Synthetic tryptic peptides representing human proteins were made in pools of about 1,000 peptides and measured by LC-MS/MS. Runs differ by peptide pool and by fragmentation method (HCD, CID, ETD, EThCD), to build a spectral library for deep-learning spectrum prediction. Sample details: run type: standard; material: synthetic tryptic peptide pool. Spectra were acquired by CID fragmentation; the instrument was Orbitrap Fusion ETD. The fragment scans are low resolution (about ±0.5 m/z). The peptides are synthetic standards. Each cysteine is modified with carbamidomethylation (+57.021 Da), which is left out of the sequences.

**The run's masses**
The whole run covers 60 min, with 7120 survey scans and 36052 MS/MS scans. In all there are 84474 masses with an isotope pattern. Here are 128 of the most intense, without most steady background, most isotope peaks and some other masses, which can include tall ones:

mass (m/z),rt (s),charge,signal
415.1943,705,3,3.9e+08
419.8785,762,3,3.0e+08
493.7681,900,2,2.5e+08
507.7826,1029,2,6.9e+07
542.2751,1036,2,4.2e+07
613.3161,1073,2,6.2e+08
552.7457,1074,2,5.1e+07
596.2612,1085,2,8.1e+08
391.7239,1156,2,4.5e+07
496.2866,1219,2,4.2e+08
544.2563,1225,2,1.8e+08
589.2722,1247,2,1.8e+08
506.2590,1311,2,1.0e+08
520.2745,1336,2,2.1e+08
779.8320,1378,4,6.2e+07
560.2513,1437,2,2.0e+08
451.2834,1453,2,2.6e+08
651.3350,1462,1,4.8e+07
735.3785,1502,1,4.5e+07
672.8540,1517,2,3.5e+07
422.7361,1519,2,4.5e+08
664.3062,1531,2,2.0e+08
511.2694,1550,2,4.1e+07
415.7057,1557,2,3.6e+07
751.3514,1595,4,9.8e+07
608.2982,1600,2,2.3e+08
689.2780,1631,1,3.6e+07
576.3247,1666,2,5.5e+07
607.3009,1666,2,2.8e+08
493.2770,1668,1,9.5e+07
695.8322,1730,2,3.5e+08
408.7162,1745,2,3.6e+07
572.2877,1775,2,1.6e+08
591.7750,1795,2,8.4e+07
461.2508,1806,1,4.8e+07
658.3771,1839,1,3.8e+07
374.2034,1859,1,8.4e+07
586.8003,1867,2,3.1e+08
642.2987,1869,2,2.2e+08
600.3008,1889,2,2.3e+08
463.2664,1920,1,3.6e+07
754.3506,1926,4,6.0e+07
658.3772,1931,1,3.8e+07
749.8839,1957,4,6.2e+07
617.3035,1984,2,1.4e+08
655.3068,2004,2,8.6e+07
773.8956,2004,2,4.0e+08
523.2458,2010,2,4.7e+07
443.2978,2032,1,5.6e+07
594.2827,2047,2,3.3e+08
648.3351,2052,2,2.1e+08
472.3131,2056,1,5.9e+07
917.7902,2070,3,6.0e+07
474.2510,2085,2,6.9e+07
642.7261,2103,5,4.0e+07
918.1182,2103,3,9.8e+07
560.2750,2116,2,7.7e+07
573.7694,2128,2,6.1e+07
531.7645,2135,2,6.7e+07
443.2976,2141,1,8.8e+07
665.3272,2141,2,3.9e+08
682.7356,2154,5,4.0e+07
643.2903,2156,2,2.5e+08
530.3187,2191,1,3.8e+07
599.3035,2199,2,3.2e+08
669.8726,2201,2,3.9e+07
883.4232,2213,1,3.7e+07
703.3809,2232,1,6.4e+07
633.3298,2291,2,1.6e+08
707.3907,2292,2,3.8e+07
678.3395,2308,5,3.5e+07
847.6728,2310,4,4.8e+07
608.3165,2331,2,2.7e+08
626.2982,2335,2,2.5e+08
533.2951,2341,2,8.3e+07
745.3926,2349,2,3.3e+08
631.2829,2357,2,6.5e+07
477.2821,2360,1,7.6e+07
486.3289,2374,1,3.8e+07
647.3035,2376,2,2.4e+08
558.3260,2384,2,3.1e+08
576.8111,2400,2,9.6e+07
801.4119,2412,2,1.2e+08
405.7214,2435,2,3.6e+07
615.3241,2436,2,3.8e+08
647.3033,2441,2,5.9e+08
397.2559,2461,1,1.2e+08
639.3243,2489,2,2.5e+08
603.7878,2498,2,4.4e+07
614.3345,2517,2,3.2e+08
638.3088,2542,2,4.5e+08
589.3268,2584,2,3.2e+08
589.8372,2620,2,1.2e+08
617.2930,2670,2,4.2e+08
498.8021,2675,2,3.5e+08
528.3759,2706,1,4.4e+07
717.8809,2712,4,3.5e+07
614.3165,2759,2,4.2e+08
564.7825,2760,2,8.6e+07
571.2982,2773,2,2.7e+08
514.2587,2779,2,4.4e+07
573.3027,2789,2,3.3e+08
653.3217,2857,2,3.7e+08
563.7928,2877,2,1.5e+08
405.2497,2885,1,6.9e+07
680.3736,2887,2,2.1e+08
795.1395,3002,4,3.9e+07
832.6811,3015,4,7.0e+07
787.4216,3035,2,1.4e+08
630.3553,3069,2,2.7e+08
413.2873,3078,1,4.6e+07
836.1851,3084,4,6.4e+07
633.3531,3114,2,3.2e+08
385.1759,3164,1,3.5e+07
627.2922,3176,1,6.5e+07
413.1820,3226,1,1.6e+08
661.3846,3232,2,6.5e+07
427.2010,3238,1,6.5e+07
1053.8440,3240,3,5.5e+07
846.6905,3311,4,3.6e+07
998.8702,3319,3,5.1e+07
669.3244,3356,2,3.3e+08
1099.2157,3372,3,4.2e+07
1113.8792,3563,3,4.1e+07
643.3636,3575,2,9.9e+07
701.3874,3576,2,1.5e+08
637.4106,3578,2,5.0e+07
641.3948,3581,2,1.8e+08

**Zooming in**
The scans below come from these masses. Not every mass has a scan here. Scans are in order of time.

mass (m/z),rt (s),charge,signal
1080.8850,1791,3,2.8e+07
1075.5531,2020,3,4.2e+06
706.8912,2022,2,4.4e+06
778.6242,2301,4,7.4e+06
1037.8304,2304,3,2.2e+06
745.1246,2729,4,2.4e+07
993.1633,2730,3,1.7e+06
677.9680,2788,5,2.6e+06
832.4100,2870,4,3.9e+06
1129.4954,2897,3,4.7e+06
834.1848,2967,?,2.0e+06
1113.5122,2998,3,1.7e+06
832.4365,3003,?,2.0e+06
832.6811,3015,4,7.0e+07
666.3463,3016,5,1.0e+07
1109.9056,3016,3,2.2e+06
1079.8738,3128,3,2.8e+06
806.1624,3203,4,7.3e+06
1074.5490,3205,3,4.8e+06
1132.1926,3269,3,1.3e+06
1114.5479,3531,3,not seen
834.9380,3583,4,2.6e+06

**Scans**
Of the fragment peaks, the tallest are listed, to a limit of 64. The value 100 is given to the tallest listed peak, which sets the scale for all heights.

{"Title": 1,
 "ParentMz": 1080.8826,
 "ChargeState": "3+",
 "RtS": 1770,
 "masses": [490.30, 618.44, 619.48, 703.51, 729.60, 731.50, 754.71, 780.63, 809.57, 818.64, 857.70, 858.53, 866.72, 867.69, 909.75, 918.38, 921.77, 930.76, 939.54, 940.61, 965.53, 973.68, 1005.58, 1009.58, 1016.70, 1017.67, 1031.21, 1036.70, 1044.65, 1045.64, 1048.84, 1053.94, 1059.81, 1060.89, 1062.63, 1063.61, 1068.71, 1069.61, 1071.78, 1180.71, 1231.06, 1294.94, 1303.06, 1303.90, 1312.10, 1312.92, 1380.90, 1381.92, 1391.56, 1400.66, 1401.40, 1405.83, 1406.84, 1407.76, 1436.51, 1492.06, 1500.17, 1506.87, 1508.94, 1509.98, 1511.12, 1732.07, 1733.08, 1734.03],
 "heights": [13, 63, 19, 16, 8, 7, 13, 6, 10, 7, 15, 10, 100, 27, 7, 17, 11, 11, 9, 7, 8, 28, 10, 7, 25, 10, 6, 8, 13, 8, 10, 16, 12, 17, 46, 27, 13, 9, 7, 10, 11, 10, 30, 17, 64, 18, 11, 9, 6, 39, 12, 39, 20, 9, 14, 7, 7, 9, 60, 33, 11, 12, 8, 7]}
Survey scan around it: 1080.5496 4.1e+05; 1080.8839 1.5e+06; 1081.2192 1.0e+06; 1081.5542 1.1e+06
Interpreted peaks:
ion	m/z
y6	618.44
y7 +L	731.50
y9 +M(+15.99)S	965.53
y11 +SQ	1180.71
y13 +PQ	1405.83
y13^2	703.51
y14 +T	1506.87
y16^2 +PQ(+0.98)	866.72
y22^2	1231.06
y25^2 +PNQ	1400.66
y26^2 +A	1436.51
y27^2 +Q	1500.17
b7	780.63
b9 +PK	1005.58
b12 +IYV	1380.90
b13 +Q	1508.94
b18^2	1031.21
b23^2	1312.10
y15-H2O^2	809.57
b16-H2O^2	909.75
y6 13C	619.48
b12 13C	1381.92
y13 13C	1406.84
b13 13C	1509.98
Call: LQQAPNQPKIYVQPQ(+0.98)TPQSQM(+15.99)SLPASSEK [uncertain, 60%] / LQQAPNQPKIYVQ(+0.98)PQTPQSQM(+15.99)SLPASSEK [outside chance, 25%] / none of these [outside chance, 15%]

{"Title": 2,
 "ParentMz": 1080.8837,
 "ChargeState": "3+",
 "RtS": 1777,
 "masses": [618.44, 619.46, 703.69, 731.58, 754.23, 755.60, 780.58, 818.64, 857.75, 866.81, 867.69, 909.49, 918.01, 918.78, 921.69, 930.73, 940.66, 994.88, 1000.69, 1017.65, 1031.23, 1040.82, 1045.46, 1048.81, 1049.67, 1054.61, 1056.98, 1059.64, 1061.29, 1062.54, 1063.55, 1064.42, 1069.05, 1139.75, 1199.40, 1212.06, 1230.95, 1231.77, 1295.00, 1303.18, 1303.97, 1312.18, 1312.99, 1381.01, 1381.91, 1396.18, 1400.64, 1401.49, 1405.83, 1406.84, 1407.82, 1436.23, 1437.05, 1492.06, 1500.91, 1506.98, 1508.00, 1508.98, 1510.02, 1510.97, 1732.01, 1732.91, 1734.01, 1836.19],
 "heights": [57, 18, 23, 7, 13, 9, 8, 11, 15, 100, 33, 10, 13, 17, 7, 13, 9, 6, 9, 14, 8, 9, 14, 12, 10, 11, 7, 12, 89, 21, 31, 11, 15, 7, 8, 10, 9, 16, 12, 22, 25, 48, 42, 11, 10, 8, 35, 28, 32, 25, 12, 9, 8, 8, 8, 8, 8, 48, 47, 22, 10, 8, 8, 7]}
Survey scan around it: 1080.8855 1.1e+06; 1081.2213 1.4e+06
Interpreted peaks:
ion	m/z
y6	618.44
y7 +L	731.58
y14	1508.00
y16^2 +PQ	866.81
y25^2	1400.64
y26^2 +A	1436.23
y27^3 +Q	1000.69
b7	780.58
b12	1381.01
b13 +Q	1508.98
b16^2 +PQT	918.01
b18^2 +PQ(+0.98)	1031.23
b21^2 +SQM(+15.99)	1212.06
b23^2 +SL	1312.18
b25^2 +PA	1396.18
b23-H2O^2	1303.18
y8 or y15^2	818.64
y6 13C	619.46
b12 13C	1381.91
b13 13C	1510.02
Call: LQQAPNQPKIYVQPQTPQ(+0.98)SQM(+15.99)SLPASSEK [uncertain, 50%] / LQQAPNQPKIYVQPQTPQSQ(+0.98)M(+15.99)SLPASSEK [outside chance, 30%] / none of these [outside chance, 20%]

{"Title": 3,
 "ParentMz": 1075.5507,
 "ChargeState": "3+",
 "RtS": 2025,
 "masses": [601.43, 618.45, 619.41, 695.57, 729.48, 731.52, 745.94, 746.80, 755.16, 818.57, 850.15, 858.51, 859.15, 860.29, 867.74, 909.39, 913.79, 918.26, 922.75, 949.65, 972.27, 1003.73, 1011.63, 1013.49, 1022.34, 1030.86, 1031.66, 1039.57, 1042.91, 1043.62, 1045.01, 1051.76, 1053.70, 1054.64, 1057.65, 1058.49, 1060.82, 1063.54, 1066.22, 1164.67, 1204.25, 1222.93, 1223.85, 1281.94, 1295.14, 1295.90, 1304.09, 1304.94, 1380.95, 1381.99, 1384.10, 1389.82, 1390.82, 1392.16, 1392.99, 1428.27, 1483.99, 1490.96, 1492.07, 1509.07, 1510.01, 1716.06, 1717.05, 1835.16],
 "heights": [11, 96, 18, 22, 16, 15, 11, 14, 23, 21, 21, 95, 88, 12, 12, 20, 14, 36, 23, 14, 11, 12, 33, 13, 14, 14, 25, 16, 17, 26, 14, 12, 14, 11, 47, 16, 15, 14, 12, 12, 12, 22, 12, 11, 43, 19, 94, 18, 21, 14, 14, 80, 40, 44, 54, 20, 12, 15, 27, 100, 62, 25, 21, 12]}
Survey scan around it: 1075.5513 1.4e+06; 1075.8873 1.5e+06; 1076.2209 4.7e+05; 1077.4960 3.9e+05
Interpreted peaks:
ion	m/z
y6	618.45
y7 +L	731.52
y8 +S	818.57
y9 +M	949.65
y11 +SQ	1164.67
y13 +PQ	1389.82
y13^2	695.57
y14 +T	1490.96
y14^2	745.94
y16 +PQ	1716.06
y16^2	858.51
y25^2	1392.99
y26^2 +A	1428.27
b11	1281.94
b12 +V	1380.95
b21^2	1204.25
b23^2 +SL	1304.09
y6-NH3	601.43
b18-H2O^2	1022.34
y6 13C	619.41
b12 13C	1381.99
y13 13C	1390.82
Call: LQQAPNQPKIYVQ(+0.98)PQTPQSQMSLPASSEK [outside chance, 35%] / LQQAPNQPKIYVQPQTPQSQMSLPASSEK isolated at M+1 [outside chance, 15%] / LQQAPNQPKIYVQPQ(+0.98)TPQSQMSLPASSEK [outside chance, 10%] / LQQAPNQ(+0.98)PKIYVQPQTPQSQMSLPASSEK [outside chance, 10%] / none of these [outside chance, 30%]

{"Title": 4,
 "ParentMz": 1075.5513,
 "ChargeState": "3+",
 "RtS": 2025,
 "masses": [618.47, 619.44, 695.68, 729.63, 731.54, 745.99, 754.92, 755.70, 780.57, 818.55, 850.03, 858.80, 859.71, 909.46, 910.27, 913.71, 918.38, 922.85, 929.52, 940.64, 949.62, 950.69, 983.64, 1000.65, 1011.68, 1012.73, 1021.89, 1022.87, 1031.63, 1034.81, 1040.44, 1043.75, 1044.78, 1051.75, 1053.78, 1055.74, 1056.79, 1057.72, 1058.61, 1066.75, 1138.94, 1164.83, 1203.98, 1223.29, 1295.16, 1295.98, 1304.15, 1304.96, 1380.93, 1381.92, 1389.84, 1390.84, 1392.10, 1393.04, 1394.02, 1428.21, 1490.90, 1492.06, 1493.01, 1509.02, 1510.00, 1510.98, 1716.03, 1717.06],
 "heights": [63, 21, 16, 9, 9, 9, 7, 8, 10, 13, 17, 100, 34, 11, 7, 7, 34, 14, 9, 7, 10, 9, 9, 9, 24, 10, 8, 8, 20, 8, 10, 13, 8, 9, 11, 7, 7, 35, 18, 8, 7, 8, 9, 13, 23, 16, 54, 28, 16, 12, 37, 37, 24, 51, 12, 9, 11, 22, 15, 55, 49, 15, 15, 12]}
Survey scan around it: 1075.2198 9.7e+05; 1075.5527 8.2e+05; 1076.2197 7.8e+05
Interpreted peaks:
ion	m/z
y6	618.47
y7 +L	731.54
y8 +S	818.55
y9 +M	949.62
y11 +SQ	1164.83
y13 +PQ	1389.84
y13^2	695.68
y14^2 +T	745.99
y22^2	1223.29
y25^2 +PNQ	1393.04
y26^2 +A	1428.21
b7	780.57
b12	1380.93
b13 +Q	1509.02
b13^2	754.92
b16^2 +PQ(+0.98)T	918.38
b20^2	1138.94
b23^2 +MSL	1304.15
y23^3 or y16^2	858.80
y14 or b13-H2O	1490.90
y6 13C	619.44
b12 13C	1381.92
y13 13C	1390.84
b13 13C	1510.00
Call: LQQAPNQPKIYVQPQ(+0.98)TPQSQMSLPASSEK [uncertain, 45%] / LQQAPNQPKIYVQ(+0.98)PQTPQSQMSLPASSEK [outside chance, 25%] / LQQAPNQPKIYVQPQTPQ(+0.98)SQMSLPASSEK [outside chance, 15%] / LQQAPNQPKIYVQPQTPQSQ(+0.98)MSLPASSEK [outside chance, 10%]

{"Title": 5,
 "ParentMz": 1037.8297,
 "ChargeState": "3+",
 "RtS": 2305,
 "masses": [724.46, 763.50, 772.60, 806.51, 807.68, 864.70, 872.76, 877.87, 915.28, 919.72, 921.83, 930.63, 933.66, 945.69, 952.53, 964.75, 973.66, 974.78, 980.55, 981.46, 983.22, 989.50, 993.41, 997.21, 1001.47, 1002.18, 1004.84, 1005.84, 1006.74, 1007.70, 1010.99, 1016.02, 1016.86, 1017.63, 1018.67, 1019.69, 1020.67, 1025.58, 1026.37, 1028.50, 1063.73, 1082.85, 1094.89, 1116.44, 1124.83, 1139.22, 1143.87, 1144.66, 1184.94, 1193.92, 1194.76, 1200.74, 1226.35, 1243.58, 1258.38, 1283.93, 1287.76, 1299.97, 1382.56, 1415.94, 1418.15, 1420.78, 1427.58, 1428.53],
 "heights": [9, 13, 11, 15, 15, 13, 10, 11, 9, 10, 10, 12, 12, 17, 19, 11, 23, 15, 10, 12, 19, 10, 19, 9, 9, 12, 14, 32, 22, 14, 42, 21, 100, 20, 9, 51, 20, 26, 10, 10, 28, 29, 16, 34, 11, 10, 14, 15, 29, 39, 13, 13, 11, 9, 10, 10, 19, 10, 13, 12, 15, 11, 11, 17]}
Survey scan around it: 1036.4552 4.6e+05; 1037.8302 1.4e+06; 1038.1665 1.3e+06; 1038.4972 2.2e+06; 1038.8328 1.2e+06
Interpreted peaks:
ion	m/z
y8	806.51
y9 +I	919.72
y11 +GS	1063.73
y12 +H	1200.74
y13 +S	1287.76
y14 +Q	1415.94
y16^2 +GA	772.60
y18^2 +LA	864.70
y19^2 +T	915.28
y23^2	1116.44
y24^2 +H	1184.94
y25^2 +M(+15.99)	1258.38
y27^2 +FT	1382.56
y28^2 +A	1418.15
b28^2	1420.78
Call: NYAFTM(+15.99)HYPAATLAGAQSHGSIFSGTAAPR [secure, 99%]

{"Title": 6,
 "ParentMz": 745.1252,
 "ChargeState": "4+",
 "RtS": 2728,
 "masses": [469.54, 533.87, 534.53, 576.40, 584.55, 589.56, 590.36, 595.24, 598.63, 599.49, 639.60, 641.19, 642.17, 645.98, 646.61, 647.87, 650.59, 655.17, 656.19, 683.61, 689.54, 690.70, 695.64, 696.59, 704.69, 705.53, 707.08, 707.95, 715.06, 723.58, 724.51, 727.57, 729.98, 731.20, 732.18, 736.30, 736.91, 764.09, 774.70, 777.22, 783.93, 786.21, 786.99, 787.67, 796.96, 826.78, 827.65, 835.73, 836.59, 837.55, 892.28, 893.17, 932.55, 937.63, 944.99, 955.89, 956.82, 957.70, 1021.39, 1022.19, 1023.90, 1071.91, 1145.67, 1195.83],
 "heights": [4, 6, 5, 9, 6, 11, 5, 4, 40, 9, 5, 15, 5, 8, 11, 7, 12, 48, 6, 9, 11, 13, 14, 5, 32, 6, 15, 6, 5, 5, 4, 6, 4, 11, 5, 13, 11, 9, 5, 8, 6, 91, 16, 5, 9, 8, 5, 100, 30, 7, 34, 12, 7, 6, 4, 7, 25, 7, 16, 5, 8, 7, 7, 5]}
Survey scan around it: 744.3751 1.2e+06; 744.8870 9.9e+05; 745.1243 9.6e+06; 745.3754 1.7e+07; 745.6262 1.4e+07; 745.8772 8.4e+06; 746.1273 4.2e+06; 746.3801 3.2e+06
Interpreted peaks:
ion	m/z
y5	576.40
y6 +L	689.54
y8 +NE	932.55
y11^2 +HTE	650.59
y12^2 +L	707.08
y14^2 +AS	786.21
y15^2 +V	835.73
y16^2 +L	892.28
y17^2 +E	956.82
y18^2 +E	1021.39
b7	723.58
b9 +LT	937.63
b11^2 +EE	598.63
b12^2 +L	655.17
b13^2 +V	704.69
b21^3	764.09
Call: LGLSHSQLTEELVASLHTENELDQADK [secure, 99%]

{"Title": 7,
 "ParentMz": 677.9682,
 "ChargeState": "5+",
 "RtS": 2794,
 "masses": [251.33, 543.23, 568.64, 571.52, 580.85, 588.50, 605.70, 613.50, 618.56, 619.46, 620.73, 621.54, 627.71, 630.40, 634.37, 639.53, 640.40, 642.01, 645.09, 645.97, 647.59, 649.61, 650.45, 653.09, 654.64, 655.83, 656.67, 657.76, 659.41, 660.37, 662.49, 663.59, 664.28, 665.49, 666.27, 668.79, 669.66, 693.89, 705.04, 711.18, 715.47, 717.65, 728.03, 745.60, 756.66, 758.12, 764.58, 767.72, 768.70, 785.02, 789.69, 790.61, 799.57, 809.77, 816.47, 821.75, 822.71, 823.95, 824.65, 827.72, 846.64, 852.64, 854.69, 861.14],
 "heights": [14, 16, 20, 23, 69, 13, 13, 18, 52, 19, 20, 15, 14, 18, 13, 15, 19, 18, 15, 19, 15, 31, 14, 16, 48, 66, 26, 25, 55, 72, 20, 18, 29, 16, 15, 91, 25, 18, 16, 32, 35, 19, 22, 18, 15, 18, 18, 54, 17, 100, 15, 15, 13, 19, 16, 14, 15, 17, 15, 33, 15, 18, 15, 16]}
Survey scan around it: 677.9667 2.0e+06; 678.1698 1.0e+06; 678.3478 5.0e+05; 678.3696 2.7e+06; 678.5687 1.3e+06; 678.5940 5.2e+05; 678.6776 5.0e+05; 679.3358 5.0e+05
Interpreted peaks:
ion	m/z
y6	715.47
y7 +H	852.64
y13^2	711.18
y14^2 +L	767.72
y15^2 +I	823.95
y18^3 +PPH	660.37
b11^2	705.04
b14^3 +PPH	580.85
y5 or b15^3	618.56
Call: LHLQNCHYQTIPPHILLATGLIHPSVAWR [probable, 90%]

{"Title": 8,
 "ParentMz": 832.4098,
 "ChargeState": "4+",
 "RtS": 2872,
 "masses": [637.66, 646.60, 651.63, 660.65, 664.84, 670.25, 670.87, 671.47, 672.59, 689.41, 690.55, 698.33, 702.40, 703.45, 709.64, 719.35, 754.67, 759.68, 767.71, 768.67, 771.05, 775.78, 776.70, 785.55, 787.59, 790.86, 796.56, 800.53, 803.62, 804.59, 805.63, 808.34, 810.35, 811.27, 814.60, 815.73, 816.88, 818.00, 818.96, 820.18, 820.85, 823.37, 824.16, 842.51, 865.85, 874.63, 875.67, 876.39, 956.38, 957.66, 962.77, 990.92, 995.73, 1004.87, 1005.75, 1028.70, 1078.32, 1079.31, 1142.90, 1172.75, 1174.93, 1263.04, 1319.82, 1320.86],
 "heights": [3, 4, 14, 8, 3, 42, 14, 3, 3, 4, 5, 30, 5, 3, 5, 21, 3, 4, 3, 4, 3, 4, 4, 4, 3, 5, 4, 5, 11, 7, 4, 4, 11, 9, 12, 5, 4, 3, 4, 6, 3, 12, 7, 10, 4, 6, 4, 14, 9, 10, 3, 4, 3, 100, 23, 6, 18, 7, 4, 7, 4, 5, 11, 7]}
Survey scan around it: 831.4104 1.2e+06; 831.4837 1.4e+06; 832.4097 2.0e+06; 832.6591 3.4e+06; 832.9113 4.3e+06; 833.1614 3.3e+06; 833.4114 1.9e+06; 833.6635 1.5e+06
Interpreted peaks:
ion	m/z
y16^2	956.38
y17^2 +P	1004.87
y17^3	670.25
y18^2 +F	1078.32
y18^3	719.35
y23^3	842.51
b7	803.62
b9 +PG	957.66
b12 +SGA	1172.75
b13 +F	1319.82
b7-H2O	785.55
b13-H2O^2	651.63
b7 13C	804.59
b13 13C	1320.86
Call: LKESLMTPGSGAFPYQSDFWQHLQSSGLSK [probable, 90%]

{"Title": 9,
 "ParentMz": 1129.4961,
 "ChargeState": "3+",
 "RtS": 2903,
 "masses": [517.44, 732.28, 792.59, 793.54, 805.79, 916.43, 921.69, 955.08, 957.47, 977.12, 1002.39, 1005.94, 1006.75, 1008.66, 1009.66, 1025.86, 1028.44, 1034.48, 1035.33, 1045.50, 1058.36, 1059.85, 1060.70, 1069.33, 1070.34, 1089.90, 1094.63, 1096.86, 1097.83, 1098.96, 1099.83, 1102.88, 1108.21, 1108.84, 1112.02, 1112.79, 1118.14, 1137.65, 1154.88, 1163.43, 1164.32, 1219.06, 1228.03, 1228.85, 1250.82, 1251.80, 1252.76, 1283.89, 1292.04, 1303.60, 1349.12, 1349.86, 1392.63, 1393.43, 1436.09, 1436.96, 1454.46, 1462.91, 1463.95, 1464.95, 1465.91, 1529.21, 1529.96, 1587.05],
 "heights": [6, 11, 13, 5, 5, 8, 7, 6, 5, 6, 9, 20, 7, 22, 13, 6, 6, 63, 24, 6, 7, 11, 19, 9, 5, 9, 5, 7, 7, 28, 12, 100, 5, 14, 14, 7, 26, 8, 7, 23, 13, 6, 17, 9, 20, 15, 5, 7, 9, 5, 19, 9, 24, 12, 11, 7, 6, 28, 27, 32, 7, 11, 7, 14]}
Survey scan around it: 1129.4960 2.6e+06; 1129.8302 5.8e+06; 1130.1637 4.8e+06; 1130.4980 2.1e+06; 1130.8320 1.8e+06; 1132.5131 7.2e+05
Interpreted peaks:
ion	m/z
y7	792.59
y8 +E	921.69
y9 +S	1008.66
y10 +E	1137.65
y11 +L	1250.82
y13 +PD	1462.91
y13^2	732.28
y14^2 +F	805.79
y17^2 +PRM(+15.99)	1005.94
y18^2 +G	1034.48
y19^2 +E	1098.96
y20^2 +E	1163.43
y21^2 +E	1228.03
y22^2 +Q	1292.04
y24^2 +SN	1392.63
b19^2	1069.33
y19-H2O^2	1089.90
b9-NH3	916.43
b10-NH3	1045.50
b12-NH3	1303.60
y7 13C	793.54
y9 13C	1009.66
y11 13C	1251.80
y13 13C	1463.95
Call: QSDEGSSNQEEEGPRM(+15.99)FPDLESEFQAAISR [secure, 99%]

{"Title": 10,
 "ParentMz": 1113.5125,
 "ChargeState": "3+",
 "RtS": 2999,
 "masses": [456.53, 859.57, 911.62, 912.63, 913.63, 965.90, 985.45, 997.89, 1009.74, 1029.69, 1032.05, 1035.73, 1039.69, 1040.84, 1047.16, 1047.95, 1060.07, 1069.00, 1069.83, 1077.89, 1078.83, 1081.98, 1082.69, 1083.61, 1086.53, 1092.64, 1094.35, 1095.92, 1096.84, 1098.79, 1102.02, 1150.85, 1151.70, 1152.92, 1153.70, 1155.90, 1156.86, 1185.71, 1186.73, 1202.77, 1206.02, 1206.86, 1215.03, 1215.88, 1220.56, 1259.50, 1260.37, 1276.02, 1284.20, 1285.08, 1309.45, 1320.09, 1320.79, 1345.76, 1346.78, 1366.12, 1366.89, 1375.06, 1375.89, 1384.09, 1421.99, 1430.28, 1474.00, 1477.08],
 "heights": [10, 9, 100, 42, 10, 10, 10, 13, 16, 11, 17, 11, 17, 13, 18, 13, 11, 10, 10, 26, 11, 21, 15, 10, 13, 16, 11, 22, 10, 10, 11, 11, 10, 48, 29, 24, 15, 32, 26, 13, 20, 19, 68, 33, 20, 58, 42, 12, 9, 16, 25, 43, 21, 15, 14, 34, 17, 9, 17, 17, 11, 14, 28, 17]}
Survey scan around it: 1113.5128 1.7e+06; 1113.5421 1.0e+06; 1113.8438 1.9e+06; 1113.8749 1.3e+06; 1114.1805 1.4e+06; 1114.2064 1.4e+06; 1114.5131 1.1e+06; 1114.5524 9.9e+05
Interpreted peaks:
ion	m/z
y10	1185.71
y11 +C	1345.76
y16^2	965.90
y20^2	1152.92
y22^2 +NV	1259.50
y24^2 +NV	1366.12
b18^2	997.89
b19^2 +C	1077.89
y7 or b16^2	859.57
y10 13C	1186.73
y11 13C	1346.78
Call: MDFSQNVNVSSLSGHNYLCPNDWLLNEGK [probable, 90%]

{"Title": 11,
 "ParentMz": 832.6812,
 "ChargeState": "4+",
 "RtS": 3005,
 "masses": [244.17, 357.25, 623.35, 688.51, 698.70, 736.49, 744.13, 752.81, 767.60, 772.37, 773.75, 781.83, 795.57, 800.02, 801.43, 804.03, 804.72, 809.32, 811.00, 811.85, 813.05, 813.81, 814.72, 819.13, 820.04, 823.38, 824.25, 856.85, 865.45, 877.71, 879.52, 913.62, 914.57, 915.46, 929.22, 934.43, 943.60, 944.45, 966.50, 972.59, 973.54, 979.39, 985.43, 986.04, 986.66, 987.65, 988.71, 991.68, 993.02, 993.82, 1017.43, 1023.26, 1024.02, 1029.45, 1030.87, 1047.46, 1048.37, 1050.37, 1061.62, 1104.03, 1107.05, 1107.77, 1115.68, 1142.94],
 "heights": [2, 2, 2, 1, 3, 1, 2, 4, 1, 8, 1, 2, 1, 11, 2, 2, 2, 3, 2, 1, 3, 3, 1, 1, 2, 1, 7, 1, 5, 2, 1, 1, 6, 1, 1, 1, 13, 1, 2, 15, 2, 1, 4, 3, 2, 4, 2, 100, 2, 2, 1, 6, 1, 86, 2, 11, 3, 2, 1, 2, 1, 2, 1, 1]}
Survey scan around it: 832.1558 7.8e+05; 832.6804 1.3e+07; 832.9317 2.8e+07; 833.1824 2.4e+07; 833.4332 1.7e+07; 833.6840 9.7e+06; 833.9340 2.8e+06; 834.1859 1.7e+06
Interpreted peaks:
ion	m/z
y7	801.43
y9 +GE	987.65
y14^2	809.32
y16^3 +LH	623.35
y18^2 +PE	1047.46
y18^3	698.70
y19^2 +L	1104.03
y21^3 +SH	811.00
y22^3 +Y	865.45
y24^3 +SF	943.60
y25^3 +S	972.59
y26^3 +G	991.68
b2 +DQ	244.17
b9	985.43
y14-H2O^2 or b21^3	800.02
y9 13C	988.71
Call: DQLGSSFYSHLPELHIFQIKGEIGNQLEK [secure, 99%]

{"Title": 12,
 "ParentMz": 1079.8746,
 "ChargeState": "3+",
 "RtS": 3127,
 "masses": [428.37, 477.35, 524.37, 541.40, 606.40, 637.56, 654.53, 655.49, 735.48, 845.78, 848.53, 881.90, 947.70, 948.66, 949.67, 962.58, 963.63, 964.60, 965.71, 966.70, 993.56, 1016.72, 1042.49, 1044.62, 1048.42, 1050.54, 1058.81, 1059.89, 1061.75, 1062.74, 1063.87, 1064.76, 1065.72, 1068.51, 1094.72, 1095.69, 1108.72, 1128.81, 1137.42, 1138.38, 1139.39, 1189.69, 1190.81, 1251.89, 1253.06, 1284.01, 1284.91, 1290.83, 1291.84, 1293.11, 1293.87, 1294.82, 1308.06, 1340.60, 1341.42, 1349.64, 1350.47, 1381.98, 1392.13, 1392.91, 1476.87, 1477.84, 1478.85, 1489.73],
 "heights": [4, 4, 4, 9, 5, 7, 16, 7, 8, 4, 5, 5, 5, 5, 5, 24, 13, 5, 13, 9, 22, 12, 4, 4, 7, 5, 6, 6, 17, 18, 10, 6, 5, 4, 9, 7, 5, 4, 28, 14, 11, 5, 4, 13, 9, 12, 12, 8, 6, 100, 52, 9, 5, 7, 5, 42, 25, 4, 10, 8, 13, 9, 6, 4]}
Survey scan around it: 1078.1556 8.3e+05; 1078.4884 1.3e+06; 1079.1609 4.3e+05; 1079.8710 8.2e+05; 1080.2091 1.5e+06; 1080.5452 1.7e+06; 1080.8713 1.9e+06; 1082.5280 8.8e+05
Interpreted peaks:
ion	m/z
y5	477.35
y6 +E	606.40
y7 +E	735.48
y8 +L	848.53
y9 +N	962.58
y10 +V	1061.75
y11 +Q	1189.69
y12 +T	1290.83
y14 +GE	1476.87
y21^2	1137.42
y24^2 +PTL	1293.11
y25^2 +L	1349.64
b4	428.37
b5 +I	541.40
b6 +L	654.53
b9 +PTL	965.71
b10 +E	1094.72
y10-NH3	1044.62
b5-NH3	524.37
b6-NH3	637.56
b9-H2O	947.70
b6 13C	655.49
y9 13C	963.63
b9 13C	966.70
b10 13C	1095.69
y11 13C	1190.81
y12 13C	1291.84
y14 13C	1477.84
Call: EINAILPTLEPEDLNVGETQVNLEEGESGK [secure, 99%]

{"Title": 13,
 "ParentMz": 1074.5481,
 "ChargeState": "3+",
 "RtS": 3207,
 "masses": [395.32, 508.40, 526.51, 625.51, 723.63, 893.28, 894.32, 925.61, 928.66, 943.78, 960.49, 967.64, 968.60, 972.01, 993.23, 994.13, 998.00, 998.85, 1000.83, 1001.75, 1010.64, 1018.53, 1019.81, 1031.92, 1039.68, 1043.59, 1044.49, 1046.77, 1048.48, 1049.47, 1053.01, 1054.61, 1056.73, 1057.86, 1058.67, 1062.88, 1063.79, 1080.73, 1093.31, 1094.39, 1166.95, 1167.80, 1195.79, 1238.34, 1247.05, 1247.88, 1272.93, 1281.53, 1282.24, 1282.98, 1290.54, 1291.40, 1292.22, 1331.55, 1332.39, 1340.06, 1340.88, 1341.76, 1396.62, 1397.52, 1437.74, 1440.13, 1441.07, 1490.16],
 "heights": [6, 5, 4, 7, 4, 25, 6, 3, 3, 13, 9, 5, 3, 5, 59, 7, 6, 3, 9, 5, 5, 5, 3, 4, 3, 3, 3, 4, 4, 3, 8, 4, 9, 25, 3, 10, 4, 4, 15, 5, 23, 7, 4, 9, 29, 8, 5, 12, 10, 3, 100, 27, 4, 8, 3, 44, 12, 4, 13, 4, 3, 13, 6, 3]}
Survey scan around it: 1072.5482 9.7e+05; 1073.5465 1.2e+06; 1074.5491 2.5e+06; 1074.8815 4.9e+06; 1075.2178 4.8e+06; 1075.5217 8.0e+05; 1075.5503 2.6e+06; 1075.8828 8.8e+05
Interpreted peaks:
ion	m/z
y8	967.64
y9 +L	1080.73
y10 +D	1195.79
y15^2	893.28
y16^2 +T	943.78
y17^2 +N	1000.83
y18^2 +N	1057.86
y19^2 +A	1093.31
y20^2 +F	1166.95
y21^2 +C	1247.05
y22^2 +S	1290.54
y23^2 +V	1340.06
y25^2 +SL	1440.13
y25^3	960.49
b13	1437.74
y22-H2O^2 or y22-NH3^2	1281.53
y24^2 or b25-H2O^2	1396.62
y8 13C	968.60
Call: ETLSLVSCFANNTPLEHLDLSQNLLQHK [secure, 99%]

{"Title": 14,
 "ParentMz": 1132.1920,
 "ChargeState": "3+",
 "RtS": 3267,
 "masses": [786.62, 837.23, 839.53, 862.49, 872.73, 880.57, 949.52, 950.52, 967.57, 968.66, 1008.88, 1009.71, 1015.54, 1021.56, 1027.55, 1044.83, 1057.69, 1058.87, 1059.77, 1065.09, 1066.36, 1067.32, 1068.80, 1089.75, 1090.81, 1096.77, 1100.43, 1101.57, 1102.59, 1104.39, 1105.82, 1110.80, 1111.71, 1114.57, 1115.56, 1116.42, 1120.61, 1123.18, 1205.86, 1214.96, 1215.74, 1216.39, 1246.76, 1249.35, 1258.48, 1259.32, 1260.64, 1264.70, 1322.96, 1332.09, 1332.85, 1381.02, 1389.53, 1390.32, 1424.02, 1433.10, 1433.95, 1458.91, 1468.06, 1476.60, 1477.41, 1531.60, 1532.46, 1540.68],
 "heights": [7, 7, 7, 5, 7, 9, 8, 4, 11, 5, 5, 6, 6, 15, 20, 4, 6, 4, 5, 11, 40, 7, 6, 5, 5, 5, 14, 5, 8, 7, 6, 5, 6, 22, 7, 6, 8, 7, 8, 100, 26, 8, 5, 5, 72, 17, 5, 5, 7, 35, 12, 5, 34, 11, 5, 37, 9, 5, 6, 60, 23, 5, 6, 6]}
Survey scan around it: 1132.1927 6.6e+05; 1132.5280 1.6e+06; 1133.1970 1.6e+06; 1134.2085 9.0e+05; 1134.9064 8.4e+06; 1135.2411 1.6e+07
Interpreted peaks:
ion	m/z
y6	839.53
y18^2	1066.36
y21^2 +PTV	1214.96
y22^2 +S	1258.48
y23^2 +F	1332.09
y24^2 +D	1389.53
y25^2 +S	1433.10
y26^2 +S	1476.60
y27^3 +Q	1027.55
y28^3 +I	1065.09
b8	880.57
b9 +S	967.57
b12 +PTV	1264.70
y21-H2O^2	1205.86
b9-H2O or y25-H2O^3	949.52
b9 13C	968.66
Call: DSIQSSDFSPTVNCLATGSWDSTVHIWDLR [probable, 90%]

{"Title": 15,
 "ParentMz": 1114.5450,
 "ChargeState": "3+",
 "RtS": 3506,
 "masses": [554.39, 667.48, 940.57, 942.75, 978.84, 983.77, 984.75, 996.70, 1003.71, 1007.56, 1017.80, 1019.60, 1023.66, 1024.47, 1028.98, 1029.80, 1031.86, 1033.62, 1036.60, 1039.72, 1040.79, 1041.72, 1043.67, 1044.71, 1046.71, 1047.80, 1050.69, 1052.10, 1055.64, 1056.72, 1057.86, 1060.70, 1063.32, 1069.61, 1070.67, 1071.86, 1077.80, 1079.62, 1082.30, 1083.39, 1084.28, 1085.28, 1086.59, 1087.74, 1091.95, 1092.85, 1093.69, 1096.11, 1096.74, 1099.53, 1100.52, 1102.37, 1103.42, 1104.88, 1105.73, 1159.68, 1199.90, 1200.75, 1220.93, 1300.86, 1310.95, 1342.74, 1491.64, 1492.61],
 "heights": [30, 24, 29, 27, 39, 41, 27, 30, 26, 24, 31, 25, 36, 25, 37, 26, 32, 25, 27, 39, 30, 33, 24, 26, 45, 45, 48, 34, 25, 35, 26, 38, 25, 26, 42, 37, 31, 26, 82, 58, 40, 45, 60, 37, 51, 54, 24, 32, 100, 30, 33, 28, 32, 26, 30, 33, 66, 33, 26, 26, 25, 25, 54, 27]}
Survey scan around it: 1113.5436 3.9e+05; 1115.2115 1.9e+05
Interpreted peaks: none
Call: no confident match

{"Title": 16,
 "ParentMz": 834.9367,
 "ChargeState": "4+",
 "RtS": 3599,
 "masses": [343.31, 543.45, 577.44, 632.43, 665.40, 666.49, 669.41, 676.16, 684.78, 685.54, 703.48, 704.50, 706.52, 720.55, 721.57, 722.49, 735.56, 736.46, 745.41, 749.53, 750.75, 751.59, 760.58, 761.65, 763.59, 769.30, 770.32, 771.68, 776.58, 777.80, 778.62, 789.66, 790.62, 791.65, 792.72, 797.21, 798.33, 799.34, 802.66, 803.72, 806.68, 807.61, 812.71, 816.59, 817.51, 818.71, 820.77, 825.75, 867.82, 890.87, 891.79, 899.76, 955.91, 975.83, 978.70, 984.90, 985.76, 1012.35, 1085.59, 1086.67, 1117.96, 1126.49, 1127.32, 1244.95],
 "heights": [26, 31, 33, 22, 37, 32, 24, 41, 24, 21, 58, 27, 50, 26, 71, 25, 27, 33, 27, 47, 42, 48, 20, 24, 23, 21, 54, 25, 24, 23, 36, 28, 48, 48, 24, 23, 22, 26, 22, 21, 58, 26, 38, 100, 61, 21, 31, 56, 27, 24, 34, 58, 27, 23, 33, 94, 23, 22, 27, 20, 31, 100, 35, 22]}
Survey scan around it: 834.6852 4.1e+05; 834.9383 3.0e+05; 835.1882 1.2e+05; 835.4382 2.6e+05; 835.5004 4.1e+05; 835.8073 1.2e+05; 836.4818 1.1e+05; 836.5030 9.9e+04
Interpreted peaks:
ion	m/z
y5	665.40
y6 +A	736.46
y14^2	820.77
y16^2 +GT	899.76
y18^2 +GL	984.90
y21^2 +PSV	1126.49
b5	577.44
b9	1085.59
b9^2	543.45
b14^2	770.32
b24^3	867.82
y18-H2O^2	975.83
b15-H2O^2	789.66
b9 13C	1086.67
Call: NDHLPTIFM(+15.99)PSVGLGTVIQHIEALANFTQR isolated at M+1 [probable, 85%] / none of these [outside chance, 15%]

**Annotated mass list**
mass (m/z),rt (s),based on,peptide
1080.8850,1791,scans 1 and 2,LQQAPNQPKIYVQPQ(+0.98)TPQSQM(+15.99)SLPASSEK (site uncertain)
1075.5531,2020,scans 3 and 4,LQQAPNQPKIYVQPQ(+0.98)TPQSQMSLPASSEK (site uncertain)
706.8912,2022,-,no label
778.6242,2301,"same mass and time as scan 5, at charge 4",NYAFTM(+15.99)HYPAATLAGAQSHGSIFSGTAAPR
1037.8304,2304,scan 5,NYAFTM(+15.99)HYPAATLAGAQSHGSIFSGTAAPR
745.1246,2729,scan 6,LGLSHSQLTEELVASLHTENELDQADK
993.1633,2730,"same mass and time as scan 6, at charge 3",LGLSHSQLTEELVASLHTENELDQADK
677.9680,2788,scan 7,LHLQNCHYQTIPPHILLATGLIHPSVAWR
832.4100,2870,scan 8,LKESLMTPGSGAFPYQSDFWQHLQSSGLSK
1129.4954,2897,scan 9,QSDEGSSNQEEEGPRM(+15.99)FPDLESEFQAAISR
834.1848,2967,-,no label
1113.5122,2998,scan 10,MDFSQNVNVSSLSGHNYLCPNDWLLNEGK
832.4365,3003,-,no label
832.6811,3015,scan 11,DQLGSSFYSHLPELHIFQIKGEIGNQLEK
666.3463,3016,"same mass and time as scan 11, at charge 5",DQLGSSFYSHLPELHIFQIKGEIGNQLEK
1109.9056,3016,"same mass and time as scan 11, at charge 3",DQLGSSFYSHLPELHIFQIKGEIGNQLEK
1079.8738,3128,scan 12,EINAILPTLEPEDLNVGETQVNLEEGESGK
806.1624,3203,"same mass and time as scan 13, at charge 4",ETLSLVSCFANNTPLEHLDLSQNLLQHK
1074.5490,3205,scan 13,ETLSLVSCFANNTPLEHLDLSQNLLQHK
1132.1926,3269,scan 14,DSIQSSDFSPTVNCLATGSWDSTVHIWDLR
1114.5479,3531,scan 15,no label
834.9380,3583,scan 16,NDHLPTIFM(+15.99)PSVGLGTVIQHIEALANFTQR isolated at M+1